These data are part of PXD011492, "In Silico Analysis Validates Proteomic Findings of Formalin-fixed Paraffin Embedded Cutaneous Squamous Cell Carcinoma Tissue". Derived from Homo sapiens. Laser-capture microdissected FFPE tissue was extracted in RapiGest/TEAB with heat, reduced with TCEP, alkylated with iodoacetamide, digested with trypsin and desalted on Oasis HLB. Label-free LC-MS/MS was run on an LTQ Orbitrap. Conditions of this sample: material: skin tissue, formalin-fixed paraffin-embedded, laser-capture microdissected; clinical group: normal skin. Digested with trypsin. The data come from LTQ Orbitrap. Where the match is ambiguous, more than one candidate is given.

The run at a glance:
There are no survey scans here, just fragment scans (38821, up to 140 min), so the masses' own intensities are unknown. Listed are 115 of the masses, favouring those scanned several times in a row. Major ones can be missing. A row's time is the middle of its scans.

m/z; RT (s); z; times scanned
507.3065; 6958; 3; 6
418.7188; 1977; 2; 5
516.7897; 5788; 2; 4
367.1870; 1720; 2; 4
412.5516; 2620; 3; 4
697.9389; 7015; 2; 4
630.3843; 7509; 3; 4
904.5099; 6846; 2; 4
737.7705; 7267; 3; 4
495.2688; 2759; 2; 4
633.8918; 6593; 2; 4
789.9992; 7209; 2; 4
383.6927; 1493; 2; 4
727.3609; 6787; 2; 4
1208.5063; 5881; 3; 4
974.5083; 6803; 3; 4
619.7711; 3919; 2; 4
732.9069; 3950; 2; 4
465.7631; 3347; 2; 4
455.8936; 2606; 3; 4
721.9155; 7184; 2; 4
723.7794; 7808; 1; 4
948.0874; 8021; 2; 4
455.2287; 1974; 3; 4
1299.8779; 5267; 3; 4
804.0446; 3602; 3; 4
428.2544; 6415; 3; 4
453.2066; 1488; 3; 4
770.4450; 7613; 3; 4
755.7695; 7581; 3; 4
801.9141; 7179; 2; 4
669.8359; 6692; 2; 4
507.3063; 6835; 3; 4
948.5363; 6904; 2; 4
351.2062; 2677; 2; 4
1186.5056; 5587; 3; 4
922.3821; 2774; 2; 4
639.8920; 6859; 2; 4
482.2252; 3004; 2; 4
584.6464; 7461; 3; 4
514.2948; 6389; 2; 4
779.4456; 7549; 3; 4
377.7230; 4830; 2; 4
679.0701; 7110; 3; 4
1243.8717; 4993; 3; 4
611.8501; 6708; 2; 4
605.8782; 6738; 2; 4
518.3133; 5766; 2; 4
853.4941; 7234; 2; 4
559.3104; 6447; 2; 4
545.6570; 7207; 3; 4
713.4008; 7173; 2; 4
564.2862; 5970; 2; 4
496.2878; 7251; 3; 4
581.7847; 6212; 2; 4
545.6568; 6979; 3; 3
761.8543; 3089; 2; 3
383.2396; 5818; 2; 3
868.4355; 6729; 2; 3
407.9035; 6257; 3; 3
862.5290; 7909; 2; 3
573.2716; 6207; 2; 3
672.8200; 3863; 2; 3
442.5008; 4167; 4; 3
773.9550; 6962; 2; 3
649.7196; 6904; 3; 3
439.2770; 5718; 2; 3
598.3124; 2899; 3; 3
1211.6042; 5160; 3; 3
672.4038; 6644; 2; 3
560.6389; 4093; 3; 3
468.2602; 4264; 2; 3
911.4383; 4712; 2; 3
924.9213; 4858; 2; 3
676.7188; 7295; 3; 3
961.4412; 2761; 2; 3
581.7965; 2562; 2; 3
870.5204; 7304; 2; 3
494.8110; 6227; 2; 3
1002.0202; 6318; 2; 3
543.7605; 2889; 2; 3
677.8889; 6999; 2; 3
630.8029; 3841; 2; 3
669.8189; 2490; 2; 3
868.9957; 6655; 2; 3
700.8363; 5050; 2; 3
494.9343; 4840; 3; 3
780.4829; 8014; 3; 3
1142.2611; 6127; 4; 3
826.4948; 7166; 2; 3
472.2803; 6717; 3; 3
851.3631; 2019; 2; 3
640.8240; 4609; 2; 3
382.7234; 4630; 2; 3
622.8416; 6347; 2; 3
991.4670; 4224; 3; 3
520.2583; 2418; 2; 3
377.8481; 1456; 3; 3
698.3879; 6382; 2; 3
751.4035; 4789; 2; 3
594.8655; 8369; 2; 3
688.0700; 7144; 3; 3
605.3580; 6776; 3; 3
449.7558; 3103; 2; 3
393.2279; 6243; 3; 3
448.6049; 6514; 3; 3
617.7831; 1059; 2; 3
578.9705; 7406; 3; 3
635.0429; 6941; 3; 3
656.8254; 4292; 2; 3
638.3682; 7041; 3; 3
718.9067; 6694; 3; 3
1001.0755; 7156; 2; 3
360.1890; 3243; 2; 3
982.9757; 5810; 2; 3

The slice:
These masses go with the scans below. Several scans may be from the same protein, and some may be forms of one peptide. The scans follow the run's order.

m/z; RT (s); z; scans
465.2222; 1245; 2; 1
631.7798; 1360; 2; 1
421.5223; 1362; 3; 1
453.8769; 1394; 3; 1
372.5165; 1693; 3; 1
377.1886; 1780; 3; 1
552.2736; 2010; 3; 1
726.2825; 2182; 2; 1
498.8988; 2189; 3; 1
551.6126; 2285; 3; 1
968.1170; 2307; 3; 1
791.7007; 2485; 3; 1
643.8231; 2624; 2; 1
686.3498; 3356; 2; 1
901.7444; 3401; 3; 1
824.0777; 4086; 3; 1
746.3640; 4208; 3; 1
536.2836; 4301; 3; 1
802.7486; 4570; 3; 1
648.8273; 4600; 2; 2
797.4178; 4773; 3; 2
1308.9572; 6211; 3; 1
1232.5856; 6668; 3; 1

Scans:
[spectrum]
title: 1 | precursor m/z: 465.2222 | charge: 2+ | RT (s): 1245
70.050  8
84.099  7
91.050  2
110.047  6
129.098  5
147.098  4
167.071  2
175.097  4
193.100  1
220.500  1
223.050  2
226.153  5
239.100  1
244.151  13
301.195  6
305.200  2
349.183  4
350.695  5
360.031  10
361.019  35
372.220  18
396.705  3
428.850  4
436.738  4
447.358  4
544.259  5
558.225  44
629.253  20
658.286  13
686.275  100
Fragment annotation: 372.22 = y4, 544.26 = y6, 350.70 = y7(2+), 558.23 = b5, 629.25 = b6, 686.28 = b7, 226.15 = y2-H2O, 658.29 = a7
Top candidate: [Carbamidomethyl]-GDRGDAGPK
Match confidence: weak
Other candidates: GD[Carbamidomethyl]RGDAGPK - very weak
Localization is not certain.
From: Collagen alpha-1(I) chain (COL1A1, P02452), if the peptide is right

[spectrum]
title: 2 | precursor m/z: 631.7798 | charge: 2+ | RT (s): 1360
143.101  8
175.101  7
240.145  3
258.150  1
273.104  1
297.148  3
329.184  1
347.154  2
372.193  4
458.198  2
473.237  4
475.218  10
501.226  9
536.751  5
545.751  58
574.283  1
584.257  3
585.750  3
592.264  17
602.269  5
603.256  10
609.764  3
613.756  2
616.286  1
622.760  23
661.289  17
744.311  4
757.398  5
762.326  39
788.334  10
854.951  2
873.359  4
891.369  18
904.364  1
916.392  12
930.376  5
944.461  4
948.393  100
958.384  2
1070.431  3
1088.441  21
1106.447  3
Fragment annotation: none
Top candidate: no reliable match

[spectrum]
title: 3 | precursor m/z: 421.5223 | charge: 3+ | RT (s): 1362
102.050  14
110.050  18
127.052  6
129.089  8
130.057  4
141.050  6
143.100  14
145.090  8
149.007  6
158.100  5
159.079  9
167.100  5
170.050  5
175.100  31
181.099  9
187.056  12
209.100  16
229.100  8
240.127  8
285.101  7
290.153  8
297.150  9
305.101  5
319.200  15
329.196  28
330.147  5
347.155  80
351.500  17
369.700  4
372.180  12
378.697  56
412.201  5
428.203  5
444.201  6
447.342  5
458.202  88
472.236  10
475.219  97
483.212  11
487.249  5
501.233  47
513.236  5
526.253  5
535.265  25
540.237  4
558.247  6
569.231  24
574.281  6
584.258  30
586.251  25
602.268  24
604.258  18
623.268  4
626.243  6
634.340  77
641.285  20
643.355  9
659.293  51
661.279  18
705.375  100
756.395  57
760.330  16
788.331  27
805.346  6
Fragment annotation: none
Top candidate: unassigned

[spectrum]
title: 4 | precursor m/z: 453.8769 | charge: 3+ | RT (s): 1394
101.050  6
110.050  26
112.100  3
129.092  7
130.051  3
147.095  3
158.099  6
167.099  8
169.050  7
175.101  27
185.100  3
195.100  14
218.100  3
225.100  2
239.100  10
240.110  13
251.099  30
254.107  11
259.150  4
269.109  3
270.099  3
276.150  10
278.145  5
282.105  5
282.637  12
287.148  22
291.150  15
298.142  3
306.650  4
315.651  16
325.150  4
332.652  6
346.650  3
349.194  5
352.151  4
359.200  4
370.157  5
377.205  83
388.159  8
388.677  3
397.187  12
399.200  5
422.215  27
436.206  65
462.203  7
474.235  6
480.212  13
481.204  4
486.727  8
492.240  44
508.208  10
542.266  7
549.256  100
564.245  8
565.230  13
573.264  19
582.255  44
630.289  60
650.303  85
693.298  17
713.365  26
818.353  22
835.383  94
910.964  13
Fragment annotation: 377.21 = y3, 492.24 = y4, 549.26 = y5, 650.30 = y6, 835.38 = y8, 486.73 = y9(2+), 582.26 = b6, 359.20 = y3-H2O, 818.35 = y8-NH3, 508.21 = b5-NH3, 564.25 = b6-H2O, 565.23 = b6-NH3, 346.65 = b7-H2O(2+)
Top candidate: QGTTHGQTGDTTR
Match confidence: very strong
Other candidates: none close
From: Filaggrin-2 (FLG2, Q5D862)

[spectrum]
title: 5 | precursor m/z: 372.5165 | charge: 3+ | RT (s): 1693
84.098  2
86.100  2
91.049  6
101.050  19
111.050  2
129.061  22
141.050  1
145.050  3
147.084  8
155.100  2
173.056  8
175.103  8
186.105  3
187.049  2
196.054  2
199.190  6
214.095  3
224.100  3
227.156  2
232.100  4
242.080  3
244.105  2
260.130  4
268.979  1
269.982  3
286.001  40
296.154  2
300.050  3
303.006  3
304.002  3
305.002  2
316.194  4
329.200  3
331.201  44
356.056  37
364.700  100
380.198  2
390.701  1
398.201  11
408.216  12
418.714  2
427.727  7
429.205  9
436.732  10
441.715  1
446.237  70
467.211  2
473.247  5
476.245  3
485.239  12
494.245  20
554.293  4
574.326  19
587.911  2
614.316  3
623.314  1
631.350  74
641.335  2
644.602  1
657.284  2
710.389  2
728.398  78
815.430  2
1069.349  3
Fragment annotation: 331.20 = y3, 446.24 = y4, 574.33 = y5, 631.35 = y6, 728.40 = y7, 364.70 = y7(2+), 815.43 = y8, 408.22 = y8(2+), 436.73 = y9(2+), 494.25 = y10(2+), 429.21 = y4-NH3, 614.32 = y6-NH3, 710.39 = y7-H2O, 427.73 = y9-H2O(2+), 485.24 = y10-H2O(2+), 173.06 = DG internal, 398.20 = PGKD internal, 554.29 = PGKDGV internal
Top candidate: GADGSPGKDGVR
Match confidence: very strong
Other candidates: none close
From: Collagen alpha-1(I) chain (COL1A1, P02452)

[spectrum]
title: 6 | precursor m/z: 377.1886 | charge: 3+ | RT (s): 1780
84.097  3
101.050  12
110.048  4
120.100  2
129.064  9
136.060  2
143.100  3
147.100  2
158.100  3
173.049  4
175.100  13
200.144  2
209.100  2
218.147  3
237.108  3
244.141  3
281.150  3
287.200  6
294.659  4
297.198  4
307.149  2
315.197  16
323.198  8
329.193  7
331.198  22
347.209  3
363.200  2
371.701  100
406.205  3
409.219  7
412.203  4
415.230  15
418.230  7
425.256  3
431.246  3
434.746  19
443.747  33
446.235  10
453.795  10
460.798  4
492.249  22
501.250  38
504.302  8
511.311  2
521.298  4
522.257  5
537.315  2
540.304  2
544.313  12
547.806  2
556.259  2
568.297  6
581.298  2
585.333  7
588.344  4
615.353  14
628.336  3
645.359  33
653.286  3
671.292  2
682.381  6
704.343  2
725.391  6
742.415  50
Compared with scan 5, the neutral mass is about 14.02 Da heavier. Shared peaks include that scan's y4. Shifted by that mass, divided by the ion's charge: scan 5's y5 to 588.34, y6 to 645.36, y7 to 742.42, y8(2+) to 415.23, y9(2+) to 443.75.
Fragment annotation: 446.24 = y4, 588.34 = y5, 645.36 = y6, 742.42 = y7, 415.23 = y8(2+), 443.75 = y9(2+), 501.25 = y10(2+), 129.06 = b2, 628.34 = y6-NH3, 725.39 = y7-NH3, 363.20 = y7-NH3(2+), 492.25 = y10-H2O(2+)
Top candidate: GADGSPGK[Methyl]DGVR
Match confidence: strong
Other candidates: none close
From: Collagen alpha-1(I) chain (COL1A1, P02452)

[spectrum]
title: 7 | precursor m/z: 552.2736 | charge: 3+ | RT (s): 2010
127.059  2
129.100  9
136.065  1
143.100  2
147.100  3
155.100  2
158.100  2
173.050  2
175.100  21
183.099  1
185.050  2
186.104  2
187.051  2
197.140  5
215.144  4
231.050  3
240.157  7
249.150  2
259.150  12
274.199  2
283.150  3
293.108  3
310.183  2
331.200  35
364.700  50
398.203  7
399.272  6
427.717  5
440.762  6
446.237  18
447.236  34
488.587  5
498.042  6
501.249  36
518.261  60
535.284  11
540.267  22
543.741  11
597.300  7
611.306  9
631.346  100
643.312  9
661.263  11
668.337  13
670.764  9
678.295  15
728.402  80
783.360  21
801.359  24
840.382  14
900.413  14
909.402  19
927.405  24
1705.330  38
Fragment annotation: none
Top candidate: no confident match

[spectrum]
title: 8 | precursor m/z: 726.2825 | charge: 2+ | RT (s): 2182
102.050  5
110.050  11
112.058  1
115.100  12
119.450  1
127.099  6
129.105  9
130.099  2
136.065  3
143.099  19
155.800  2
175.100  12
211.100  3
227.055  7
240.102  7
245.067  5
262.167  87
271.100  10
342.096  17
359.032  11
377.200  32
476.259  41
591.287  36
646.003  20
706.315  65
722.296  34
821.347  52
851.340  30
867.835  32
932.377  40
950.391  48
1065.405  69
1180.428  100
Fragment annotation: none
Top candidate: unidentified

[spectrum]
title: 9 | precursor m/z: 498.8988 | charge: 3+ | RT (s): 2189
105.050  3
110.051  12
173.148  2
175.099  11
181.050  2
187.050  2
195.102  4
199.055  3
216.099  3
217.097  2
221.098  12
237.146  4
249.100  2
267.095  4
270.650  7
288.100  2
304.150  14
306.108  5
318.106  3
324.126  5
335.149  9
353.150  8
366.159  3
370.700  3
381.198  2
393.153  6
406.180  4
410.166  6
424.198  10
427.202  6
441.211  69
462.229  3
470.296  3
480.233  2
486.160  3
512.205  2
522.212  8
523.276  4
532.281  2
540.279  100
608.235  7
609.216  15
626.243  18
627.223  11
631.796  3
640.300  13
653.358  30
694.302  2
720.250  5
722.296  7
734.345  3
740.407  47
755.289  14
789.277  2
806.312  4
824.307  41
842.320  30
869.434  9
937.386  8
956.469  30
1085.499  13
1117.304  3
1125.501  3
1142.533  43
Fragment annotation: 441.21 = y3, 540.28 = y4, 270.65 = y4(2+), 653.36 = y5, 740.41 = y6, 370.70 = y6(2+), 869.43 = y7, 956.47 = y8, 1085.50 = y9, 1142.53 = y10, 640.30 = y11(2+), 427.20 = y11(3+), 216.10 = b2, 353.15 = b3, 410.17 = b4, 626.24 = b6, 755.29 = b7, 842.32 = b8, 424.20 = y3-NH3, 1125.50 = y10-NH3, 631.80 = y11-NH3(2+), 335.15 = b3-H2O, 393.15 = b4-NH3, 608.24 = b6-H2O, 609.22 = b6-NH3, 824.31 = b8-H2O, 937.39 = b9-H2O, 324.13 = HGE internal
Top candidate: SQHGESESIVHER
Match confidence: very strong
Other candidates: none close
From: Filaggrin-2 (FLG2, Q5D862)

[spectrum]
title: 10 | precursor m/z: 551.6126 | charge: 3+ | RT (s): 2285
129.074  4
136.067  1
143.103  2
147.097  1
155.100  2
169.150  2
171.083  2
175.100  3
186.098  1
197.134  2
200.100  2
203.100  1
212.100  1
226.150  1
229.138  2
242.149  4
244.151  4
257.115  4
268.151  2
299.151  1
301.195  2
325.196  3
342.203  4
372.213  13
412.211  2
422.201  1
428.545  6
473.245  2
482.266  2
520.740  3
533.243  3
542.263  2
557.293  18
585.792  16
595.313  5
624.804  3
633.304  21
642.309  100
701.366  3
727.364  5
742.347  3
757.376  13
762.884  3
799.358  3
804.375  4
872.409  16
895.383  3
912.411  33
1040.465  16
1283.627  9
Fragment annotation: 372.21 = y4, 872.41 = y9, 585.79 = y12(2+), 1283.63 = y13, 642.31 = y13(2+), 727.36 = y15(2+), 762.88 = y16(2+), 200.10 = b3, 633.30 = y13-H2O(2+), 242.15 = P[Oxidation]K internal, 412.21 = P[Oxidation]GP[Oxidation]K internal
Top candidate: GAAGLP[Oxidation]GP[Oxidation]KGDRGDAGPK
Match confidence: weak
Other candidates: none close
From: Collagen alpha-1(I) chain (COL1A1, P02452), if the peptide is right

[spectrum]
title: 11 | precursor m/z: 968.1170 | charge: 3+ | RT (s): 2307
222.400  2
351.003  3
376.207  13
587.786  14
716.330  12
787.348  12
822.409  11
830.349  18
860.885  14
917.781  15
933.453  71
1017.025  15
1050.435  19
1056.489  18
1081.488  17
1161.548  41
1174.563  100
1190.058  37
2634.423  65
Fragment annotation: 933.45 = y10, 1174.56 = y13, 587.79 = y13(2+), 1161.55 = y26(2+), 1190.06 = y27(2+)
Top candidate: GPSGPQGP[Oxidation]GGPPGPKGNSGEP[Oxidation]GAP[Oxidation]GSKGDTGAK
Match confidence: very weak
Other candidates: GPSGPQGPGGPP[Oxidation]GPKGNSGEP[Oxidation]GAP[Oxidation]GSKGDTGAK - very weak
Localization is not certain.
From: Collagen alpha-1(I) chain (COL1A1, P02452), if the peptide is right

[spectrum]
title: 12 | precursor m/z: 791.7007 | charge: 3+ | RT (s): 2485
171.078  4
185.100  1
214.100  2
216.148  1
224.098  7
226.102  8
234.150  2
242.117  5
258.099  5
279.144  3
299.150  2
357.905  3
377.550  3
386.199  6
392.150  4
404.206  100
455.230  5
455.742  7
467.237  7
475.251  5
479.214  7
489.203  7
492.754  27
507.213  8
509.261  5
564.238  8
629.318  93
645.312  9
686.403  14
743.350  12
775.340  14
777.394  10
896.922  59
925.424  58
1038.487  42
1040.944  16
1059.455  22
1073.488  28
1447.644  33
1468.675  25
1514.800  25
Fragment annotation: 404.21 = y4, 475.25 = y5, 629.32 = y7, 1073.49 = y12, 1468.68 = y16, 896.92 = y20(2+), 925.42 = y21(2+), 242.12 = b3, 386.20 = y4-H2O, 224.10 = b3-H2O, 507.21 = b6-NH3, 564.24 = b7-NH3
Top candidate: GPSGPQGP[Oxidation]GGPP[Oxidation]GPKGNSGEPGAP[Oxidation]GSK
Match confidence: very weak
Other candidates: none close
From: Collagen alpha-1(I) chain (COL1A1, P02452), if the peptide is right

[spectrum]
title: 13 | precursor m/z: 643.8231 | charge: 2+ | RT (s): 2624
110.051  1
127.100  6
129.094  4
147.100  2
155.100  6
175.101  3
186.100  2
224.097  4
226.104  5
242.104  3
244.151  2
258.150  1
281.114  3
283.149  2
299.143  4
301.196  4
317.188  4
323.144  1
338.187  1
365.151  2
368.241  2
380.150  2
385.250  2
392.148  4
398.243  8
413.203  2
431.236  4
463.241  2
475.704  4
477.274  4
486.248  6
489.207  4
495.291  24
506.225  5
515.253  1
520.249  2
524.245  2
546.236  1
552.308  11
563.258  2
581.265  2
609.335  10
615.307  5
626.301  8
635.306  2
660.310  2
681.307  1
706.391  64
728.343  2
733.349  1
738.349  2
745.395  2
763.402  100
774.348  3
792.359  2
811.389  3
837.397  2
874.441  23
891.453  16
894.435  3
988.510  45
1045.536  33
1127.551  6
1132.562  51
Fragment annotation: 398.24 = y4, 495.29 = y5, 552.31 = y6, 609.34 = y7, 706.39 = y8, 763.40 = y9, 891.45 = y10, 988.51 = y11, 1045.54 = y12, 1132.56 = y13, 615.31 = y14(2+), 524.25 = b6, 581.27 = b7, 792.36 = b10, 874.44 = y10-NH3, 486.25 = y11-NH3(2+), 506.23 = b6-H2O, 563.26 = b7-H2O, 660.31 = b8-H2O, 774.35 = b10-H2O, 635.31 = p-NH3(2+)
Top candidate: GPSGPQGPGGPPGPK
Match confidence: very strong
Other candidates: none close
From: Collagen alpha-1(I) chain (COL1A1, P02452)

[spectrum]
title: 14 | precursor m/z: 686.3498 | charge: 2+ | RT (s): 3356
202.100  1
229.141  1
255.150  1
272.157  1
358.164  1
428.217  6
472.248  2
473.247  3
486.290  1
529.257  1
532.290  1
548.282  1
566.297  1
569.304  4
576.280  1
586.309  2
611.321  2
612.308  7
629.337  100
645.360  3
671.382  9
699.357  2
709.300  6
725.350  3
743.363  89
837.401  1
Fragment annotation: 532.29 = y4, 629.34 = y5, 428.22 = b3, 743.36 = b6, 255.15 = y2-NH3, 612.31 = y5-NH3, 611.32 = b5-NH3, 725.35 = b6-H2O
Top candidate: [Carbamidomethyl]-RVDTVDPPYPR
Match confidence: very weak
Other candidates: none close
From: Vitronectin (VTN, P04004), if the peptide is right

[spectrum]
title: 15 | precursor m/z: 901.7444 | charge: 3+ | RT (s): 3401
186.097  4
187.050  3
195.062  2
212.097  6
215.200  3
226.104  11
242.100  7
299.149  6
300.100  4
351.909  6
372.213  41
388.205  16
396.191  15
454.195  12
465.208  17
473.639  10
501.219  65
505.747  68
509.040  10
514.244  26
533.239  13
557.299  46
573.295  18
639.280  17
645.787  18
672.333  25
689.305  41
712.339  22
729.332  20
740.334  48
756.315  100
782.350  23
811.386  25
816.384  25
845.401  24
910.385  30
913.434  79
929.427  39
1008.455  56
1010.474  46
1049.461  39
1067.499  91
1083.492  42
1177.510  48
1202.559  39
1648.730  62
Fragment annotation: 372.21 = y4, 557.30 = y6, 672.33 = y7, 913.43 = y10, 1010.47 = y11, 505.75 = y11(2+), 1067.50 = y12, 756.32 = b8, 910.39 = b10, 1177.51 = b13, 645.79 = b14(2+)
Top candidate: GAP[Oxidation]GDRGEPGPP[Oxidation]GP[Oxidation]AGFAGPP[Oxidation]GADGQPGAK
Match confidence: very weak
Other candidates: GAPGDRGEP[Oxidation]GPP[Oxidation]GP[Oxidation]AGFAGPP[Oxidation]GADGQPGAK - very weak
Localization is not certain.
From: Collagen alpha-1(I) chain (COL1A1, P02452), if the peptide is right

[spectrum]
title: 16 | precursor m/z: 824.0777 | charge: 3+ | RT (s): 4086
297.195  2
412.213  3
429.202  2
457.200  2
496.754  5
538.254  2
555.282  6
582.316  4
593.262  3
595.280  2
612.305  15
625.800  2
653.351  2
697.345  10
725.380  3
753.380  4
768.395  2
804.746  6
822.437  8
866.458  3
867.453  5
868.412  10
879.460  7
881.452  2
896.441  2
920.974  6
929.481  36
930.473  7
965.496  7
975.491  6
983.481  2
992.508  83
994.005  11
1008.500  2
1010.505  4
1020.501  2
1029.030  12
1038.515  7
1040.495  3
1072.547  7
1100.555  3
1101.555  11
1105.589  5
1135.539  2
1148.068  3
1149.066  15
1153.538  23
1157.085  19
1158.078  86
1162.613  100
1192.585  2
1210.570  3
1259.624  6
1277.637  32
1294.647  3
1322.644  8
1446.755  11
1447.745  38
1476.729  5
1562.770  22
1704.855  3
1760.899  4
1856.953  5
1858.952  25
Fragment annotation: 555.28 = y5, 612.31 = y6, 725.38 = y7, 822.44 = y8, 879.46 = y9, 992.51 = y10, 496.75 = y10(2+), 1105.59 = y11, 1162.61 = y12, 1446.76 = y15, 930.47 = y19(2+), 538.25 = y5-NH3, 595.28 = y6-NH3, 975.49 = y10-NH3, 1259.62 = y13-NH3, 593.26 = b8-H2O, 457.20 = P[Oxidation]GSAGA internal
Top candidate: GPP[Oxidation]GSAGAP[Oxidation]GKDGLNGLP[Oxidation]GPIGP[Oxidation]P[Oxidation]GPR
Match confidence: very weak
Other candidates: GPP[Oxidation]GSAGAP[Oxidation]GKDGLNGLP[Oxidation]GPIGPP[Oxidation]GP[Oxidation]R - very weak
Localization is not certain.
From: Collagen alpha-1(I) chain (COL1A1, P02452), if the peptide is right

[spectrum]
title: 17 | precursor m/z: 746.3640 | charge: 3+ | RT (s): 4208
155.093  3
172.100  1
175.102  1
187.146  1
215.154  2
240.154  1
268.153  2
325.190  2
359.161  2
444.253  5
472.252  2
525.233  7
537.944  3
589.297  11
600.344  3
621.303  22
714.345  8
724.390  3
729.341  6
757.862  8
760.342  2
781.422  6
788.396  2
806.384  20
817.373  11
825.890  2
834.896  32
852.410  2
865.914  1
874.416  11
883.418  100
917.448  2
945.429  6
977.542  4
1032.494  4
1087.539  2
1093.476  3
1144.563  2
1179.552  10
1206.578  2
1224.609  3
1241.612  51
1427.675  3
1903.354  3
Fragment annotation: 817.37 = y9, 945.43 = y10, 1087.54 = y11, 1144.56 = y12, 1241.61 = y13, 621.30 = y13(2+), 1427.68 = y15, 714.35 = y15(2+), 757.86 = y16(2+), 806.38 = y17(2+), 834.90 = y18(2+), 883.42 = y19(2+), 472.25 = b5, 825.89 = y18-H2O(2+), 874.42 = y19-H2O(2+)
Top candidate: GFPGLPGPSGEPGK[Methyl]QGPSGASGER
Match confidence: weak
Other candidates: none close
From: Collagen alpha-1(I) chain (COL1A1, P02452), if the peptide is right

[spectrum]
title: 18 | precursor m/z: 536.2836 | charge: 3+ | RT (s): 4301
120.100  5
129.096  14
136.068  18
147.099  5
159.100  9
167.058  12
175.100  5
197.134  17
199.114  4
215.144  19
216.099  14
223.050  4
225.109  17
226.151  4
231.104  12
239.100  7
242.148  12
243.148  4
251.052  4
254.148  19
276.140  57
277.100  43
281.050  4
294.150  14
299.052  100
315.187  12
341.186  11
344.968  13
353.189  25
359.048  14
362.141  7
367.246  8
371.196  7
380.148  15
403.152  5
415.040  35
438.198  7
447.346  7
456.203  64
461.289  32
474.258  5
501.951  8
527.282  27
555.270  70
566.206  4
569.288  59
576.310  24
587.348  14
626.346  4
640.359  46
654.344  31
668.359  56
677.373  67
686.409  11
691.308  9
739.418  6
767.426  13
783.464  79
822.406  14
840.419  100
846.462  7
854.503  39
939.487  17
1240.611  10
Fragment annotation: none
Top candidate: unknown

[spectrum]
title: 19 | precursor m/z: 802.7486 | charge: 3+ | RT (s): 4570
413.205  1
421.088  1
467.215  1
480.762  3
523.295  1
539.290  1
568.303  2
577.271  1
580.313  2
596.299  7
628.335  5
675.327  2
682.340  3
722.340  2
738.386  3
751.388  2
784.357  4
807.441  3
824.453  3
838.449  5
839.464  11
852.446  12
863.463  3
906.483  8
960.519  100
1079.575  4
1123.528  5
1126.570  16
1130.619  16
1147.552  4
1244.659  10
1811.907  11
Fragment annotation: 539.29 = y5, 863.46 = y9, 960.52 = y10, 480.76 = y10(2+), 1130.62 = y12, 1244.66 = y13, 906.48 = y19(2+), 1126.57 = y25(2+), 751.39 = y25(3+), 467.22 = b6, 577.27 = b8-H2O, 568.30 = PGKDGL internal
Top candidate: GPPGSAGAPGKDGLNGLPGPIGPP[Oxidation]GPR
Match confidence: very weak
Other candidates: none close
From: Collagen alpha-1(I) chain (COL1A1, P02452), if the peptide is right

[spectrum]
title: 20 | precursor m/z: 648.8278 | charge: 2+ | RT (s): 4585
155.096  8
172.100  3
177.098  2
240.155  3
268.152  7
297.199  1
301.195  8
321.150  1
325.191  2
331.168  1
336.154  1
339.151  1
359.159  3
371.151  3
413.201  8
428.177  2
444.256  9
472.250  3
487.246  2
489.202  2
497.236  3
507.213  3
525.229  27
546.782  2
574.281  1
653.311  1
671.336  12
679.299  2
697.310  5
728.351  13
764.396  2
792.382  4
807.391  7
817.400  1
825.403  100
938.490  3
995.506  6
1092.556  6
Fragment annotation: 487.25 = y5, 574.28 = y6, 671.34 = y7, 728.35 = y8, 825.40 = y9, 413.20 = y9(2+), 938.49 = y10, 995.51 = y11, 1092.56 = y12, 546.78 = y12(2+), 472.25 = b5, 807.39 = y9-H2O, 177.10 = a2, 444.26 = a5, 371.15 = PSGE internal, 525.23 = PGPSGE internal
Top candidate: GFPGLPGPSGEPGK
Match confidence: very strong
Other candidates: none close
From: Collagen alpha-1(I) chain (COL1A1, P02452) (or a close relative)

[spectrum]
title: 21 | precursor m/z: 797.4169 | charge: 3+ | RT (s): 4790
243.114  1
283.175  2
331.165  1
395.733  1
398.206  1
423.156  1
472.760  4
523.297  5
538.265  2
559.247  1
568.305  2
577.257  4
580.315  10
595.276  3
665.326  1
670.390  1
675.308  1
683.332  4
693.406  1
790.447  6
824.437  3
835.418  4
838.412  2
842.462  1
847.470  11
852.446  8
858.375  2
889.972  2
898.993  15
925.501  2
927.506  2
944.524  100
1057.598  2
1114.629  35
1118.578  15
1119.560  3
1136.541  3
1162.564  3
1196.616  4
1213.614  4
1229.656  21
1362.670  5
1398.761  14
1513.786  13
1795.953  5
Fragment annotation: 523.30 = y5, 580.32 = y6, 693.41 = y7, 790.45 = y8, 395.73 = y8(2+), 847.47 = y9, 944.52 = y10, 472.76 = y10(2+), 1057.60 = y11, 1114.63 = y12, 1398.76 = y15, 1513.79 = y16, 1795.95 = y19, 1118.58 = y25(2+), 595.28 = b8, 1162.56 = b14, 927.51 = y10-NH3, 889.97 = y19-NH3(2+), 925.50 = y20-NH3(2+), 577.26 = b8-H2O, 283.18 = PGK internal, 568.31 = PGKDGL internal
Top candidate: GPPGSAGAPGKDGLNGLPGPIGPPGPR
Match confidence: very strong
Other candidates: none close
From: Collagen alpha-1(I) chain (COL1A1, P02452)

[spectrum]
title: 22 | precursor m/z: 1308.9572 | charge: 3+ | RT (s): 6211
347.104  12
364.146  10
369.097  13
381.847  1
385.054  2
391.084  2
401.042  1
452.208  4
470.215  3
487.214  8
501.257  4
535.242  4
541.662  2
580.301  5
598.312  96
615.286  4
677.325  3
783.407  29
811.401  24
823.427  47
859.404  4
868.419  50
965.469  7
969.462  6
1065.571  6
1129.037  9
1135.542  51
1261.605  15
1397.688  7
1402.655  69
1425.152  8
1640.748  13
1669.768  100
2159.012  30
Fragment annotation: 501.26 = y4, 598.31 = y5, 823.43 = y7, 2159.01 = y20, 487.21 = b5, 615.29 = b7, 811.40 = b9, 868.42 = b10, 965.47 = b11, 1135.54 = b13, 1402.66 = b16, 1669.77 = b19, 580.30 = y5-H2O, 1065.57 = y9-H2O, 783.41 = a9, 452.21 = PPQE internal, 535.24 = PP[Oxidation]GPP[Oxidation]G internal
Top candidate: GRTGDAGPVGPP[Oxidation]GPP[Oxidation]GP[Oxidation]PGPP[Oxidation]GPPSAGFDFSFLPQPPQEK
Match confidence: very weak
Other candidates: GRTGDAGPVGPP[Oxidation]GP[Oxidation]PGPP[Oxidation]GPP[Oxidation]GPPSAGFDFSFLPQPPQEK - very weak
Localization is not certain.
From: Collagen alpha-1(I) chain (COL1A1, P02452), if the peptide is right

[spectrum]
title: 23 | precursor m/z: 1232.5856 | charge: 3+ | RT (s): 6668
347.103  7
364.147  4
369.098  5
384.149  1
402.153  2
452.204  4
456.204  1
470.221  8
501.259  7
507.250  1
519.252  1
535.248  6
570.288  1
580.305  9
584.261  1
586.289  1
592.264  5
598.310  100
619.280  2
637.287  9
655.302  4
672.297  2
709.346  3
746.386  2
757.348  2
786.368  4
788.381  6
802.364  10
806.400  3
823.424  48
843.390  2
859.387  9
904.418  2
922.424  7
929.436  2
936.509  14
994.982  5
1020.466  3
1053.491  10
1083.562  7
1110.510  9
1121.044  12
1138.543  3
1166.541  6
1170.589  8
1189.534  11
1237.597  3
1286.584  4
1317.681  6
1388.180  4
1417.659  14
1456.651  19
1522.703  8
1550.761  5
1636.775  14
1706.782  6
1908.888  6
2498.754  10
Fragment annotation: 501.26 = y4, 598.31 = y5, 823.42 = y7, 936.51 = y8, 1083.56 = y9, 1170.59 = y10, 1317.68 = y11, 1636.78 = y14, 994.98 = y18(2+), 402.15 = b5, 655.30 = b8, 922.42 = b11, 1189.53 = b14, 1286.58 = b15, 1456.65 = b17, 580.31 = y5-H2O, 709.35 = y6-NH3, 806.40 = y7-NH3, 384.15 = b5-H2O, 637.29 = b8-H2O, 904.42 = b11-H2O, 507.25 = PGPPSA internal, 519.25 = PGPP[Oxidation]GP internal, 535.25 = PP[Oxidation]GP[Oxidation]PG internal
Top candidate: TGDAGPVGPP[Oxidation]GP[Oxidation]PGPP[Oxidation]GPPGPPSAGFDFSFLPQPPQEK
Match confidence: very weak
Other candidates: TGDAGPVGP[Oxidation]PGPP[Oxidation]GPP[Oxidation]GPPGPPSAGFDFSFLPQPPQEK - very weak
Localization is not certain.
From: Collagen alpha-1(I) chain (COL1A1, P02452), if the peptide is right

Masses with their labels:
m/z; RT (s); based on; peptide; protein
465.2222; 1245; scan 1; [Carbamidomethyl]-GDRGDAGPK (uncertain); COL1A1, if the peptide is right
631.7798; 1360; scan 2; unknown; -
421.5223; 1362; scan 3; unknown; -
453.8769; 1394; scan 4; QGTTHGQTGDTTR; FLG2
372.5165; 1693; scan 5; GADGSPGKDGVR; COL1A1
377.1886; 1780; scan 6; GADGSPGK[Methyl]DGVR; COL1A1
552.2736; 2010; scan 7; unknown; -
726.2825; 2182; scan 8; unknown; -
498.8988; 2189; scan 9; SQHGESESIVHER; FLG2
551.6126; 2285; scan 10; GAAGLP[Oxidation]GP[Oxidation]KGDRGDAGPK (only a guess); COL1A1, if the peptide is right
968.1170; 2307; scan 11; GPSGPQGP[Oxidation]GGPPGPKGNSGEP[Oxidation]GAP[Oxidation]GSKGDTGAK (only a guess); COL1A1, if the peptide is right
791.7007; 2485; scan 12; GPSGPQGP[Oxidation]GGPP[Oxidation]GPKGNSGEPGAP[Oxidation]GSK (only a guess); COL1A1, if the peptide is right
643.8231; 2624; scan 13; GPSGPQGPGGPPGPK; COL1A1
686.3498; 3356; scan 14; [Carbamidomethyl]-RVDTVDPPYPR (only a guess); VTN, if the peptide is right
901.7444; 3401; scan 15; GAP[Oxidation]GDRGEPGPP[Oxidation]GP[Oxidation]AGFAGPP[Oxidation]GADGQPGAK (only a guess); COL1A1, if the peptide is right
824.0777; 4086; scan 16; GPP[Oxidation]GSAGAP[Oxidation]GKDGLNGLP[Oxidation]GPIGP[Oxidation]P[Oxidation]GPR (only a guess); COL1A1, if the peptide is right
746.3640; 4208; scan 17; GFPGLPGPSGEPGK[Methyl]QGPSGASGER (only a guess); COL1A1, if the peptide is right
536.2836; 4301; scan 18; unknown; -
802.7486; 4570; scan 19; GPPGSAGAPGKDGLNGLPGPIGPP[Oxidation]GPR (only a guess); COL1A1, if the peptide is right
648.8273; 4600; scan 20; GFPGLPGPSGEPGK; COL1A1 (or a close relative)
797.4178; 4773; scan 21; GPPGSAGAPGKDGLNGLPGPIGPPGPR; COL1A1
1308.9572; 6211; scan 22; GRTGDAGPVGPP[Oxidation]GPP[Oxidation]GP[Oxidation]PGPP[Oxidation]GPPSAGFDFSFLPQPPQEK (only a guess); COL1A1, if the peptide is right
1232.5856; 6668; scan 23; TGDAGPVGPP[Oxidation]GP[Oxidation]PGPP[Oxidation]GPPGPPSAGFDFSFLPQPPQEK (only a guess); COL1A1, if the peptide is right

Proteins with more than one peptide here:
- Scans 4 and 9: 2 peptides of Filaggrin-2 (FLG2, Q5D862). These scans cover residues 1754-1766 and 2219-2231 of its 2391 residues.
- Scans 5, 6, 13, 20 and 21: 4 peptides of Collagen alpha-1(I) chain (COL1A1, P02452). These scans cover residues 416-430, 752-763, 971-984 and 1142-1168 of its 1464 residues. 1 of the peptides could also come from a close relative. Scans 1, 10, 11, 12, 15, 16, 17, 19, 22 and 23 may belong here too.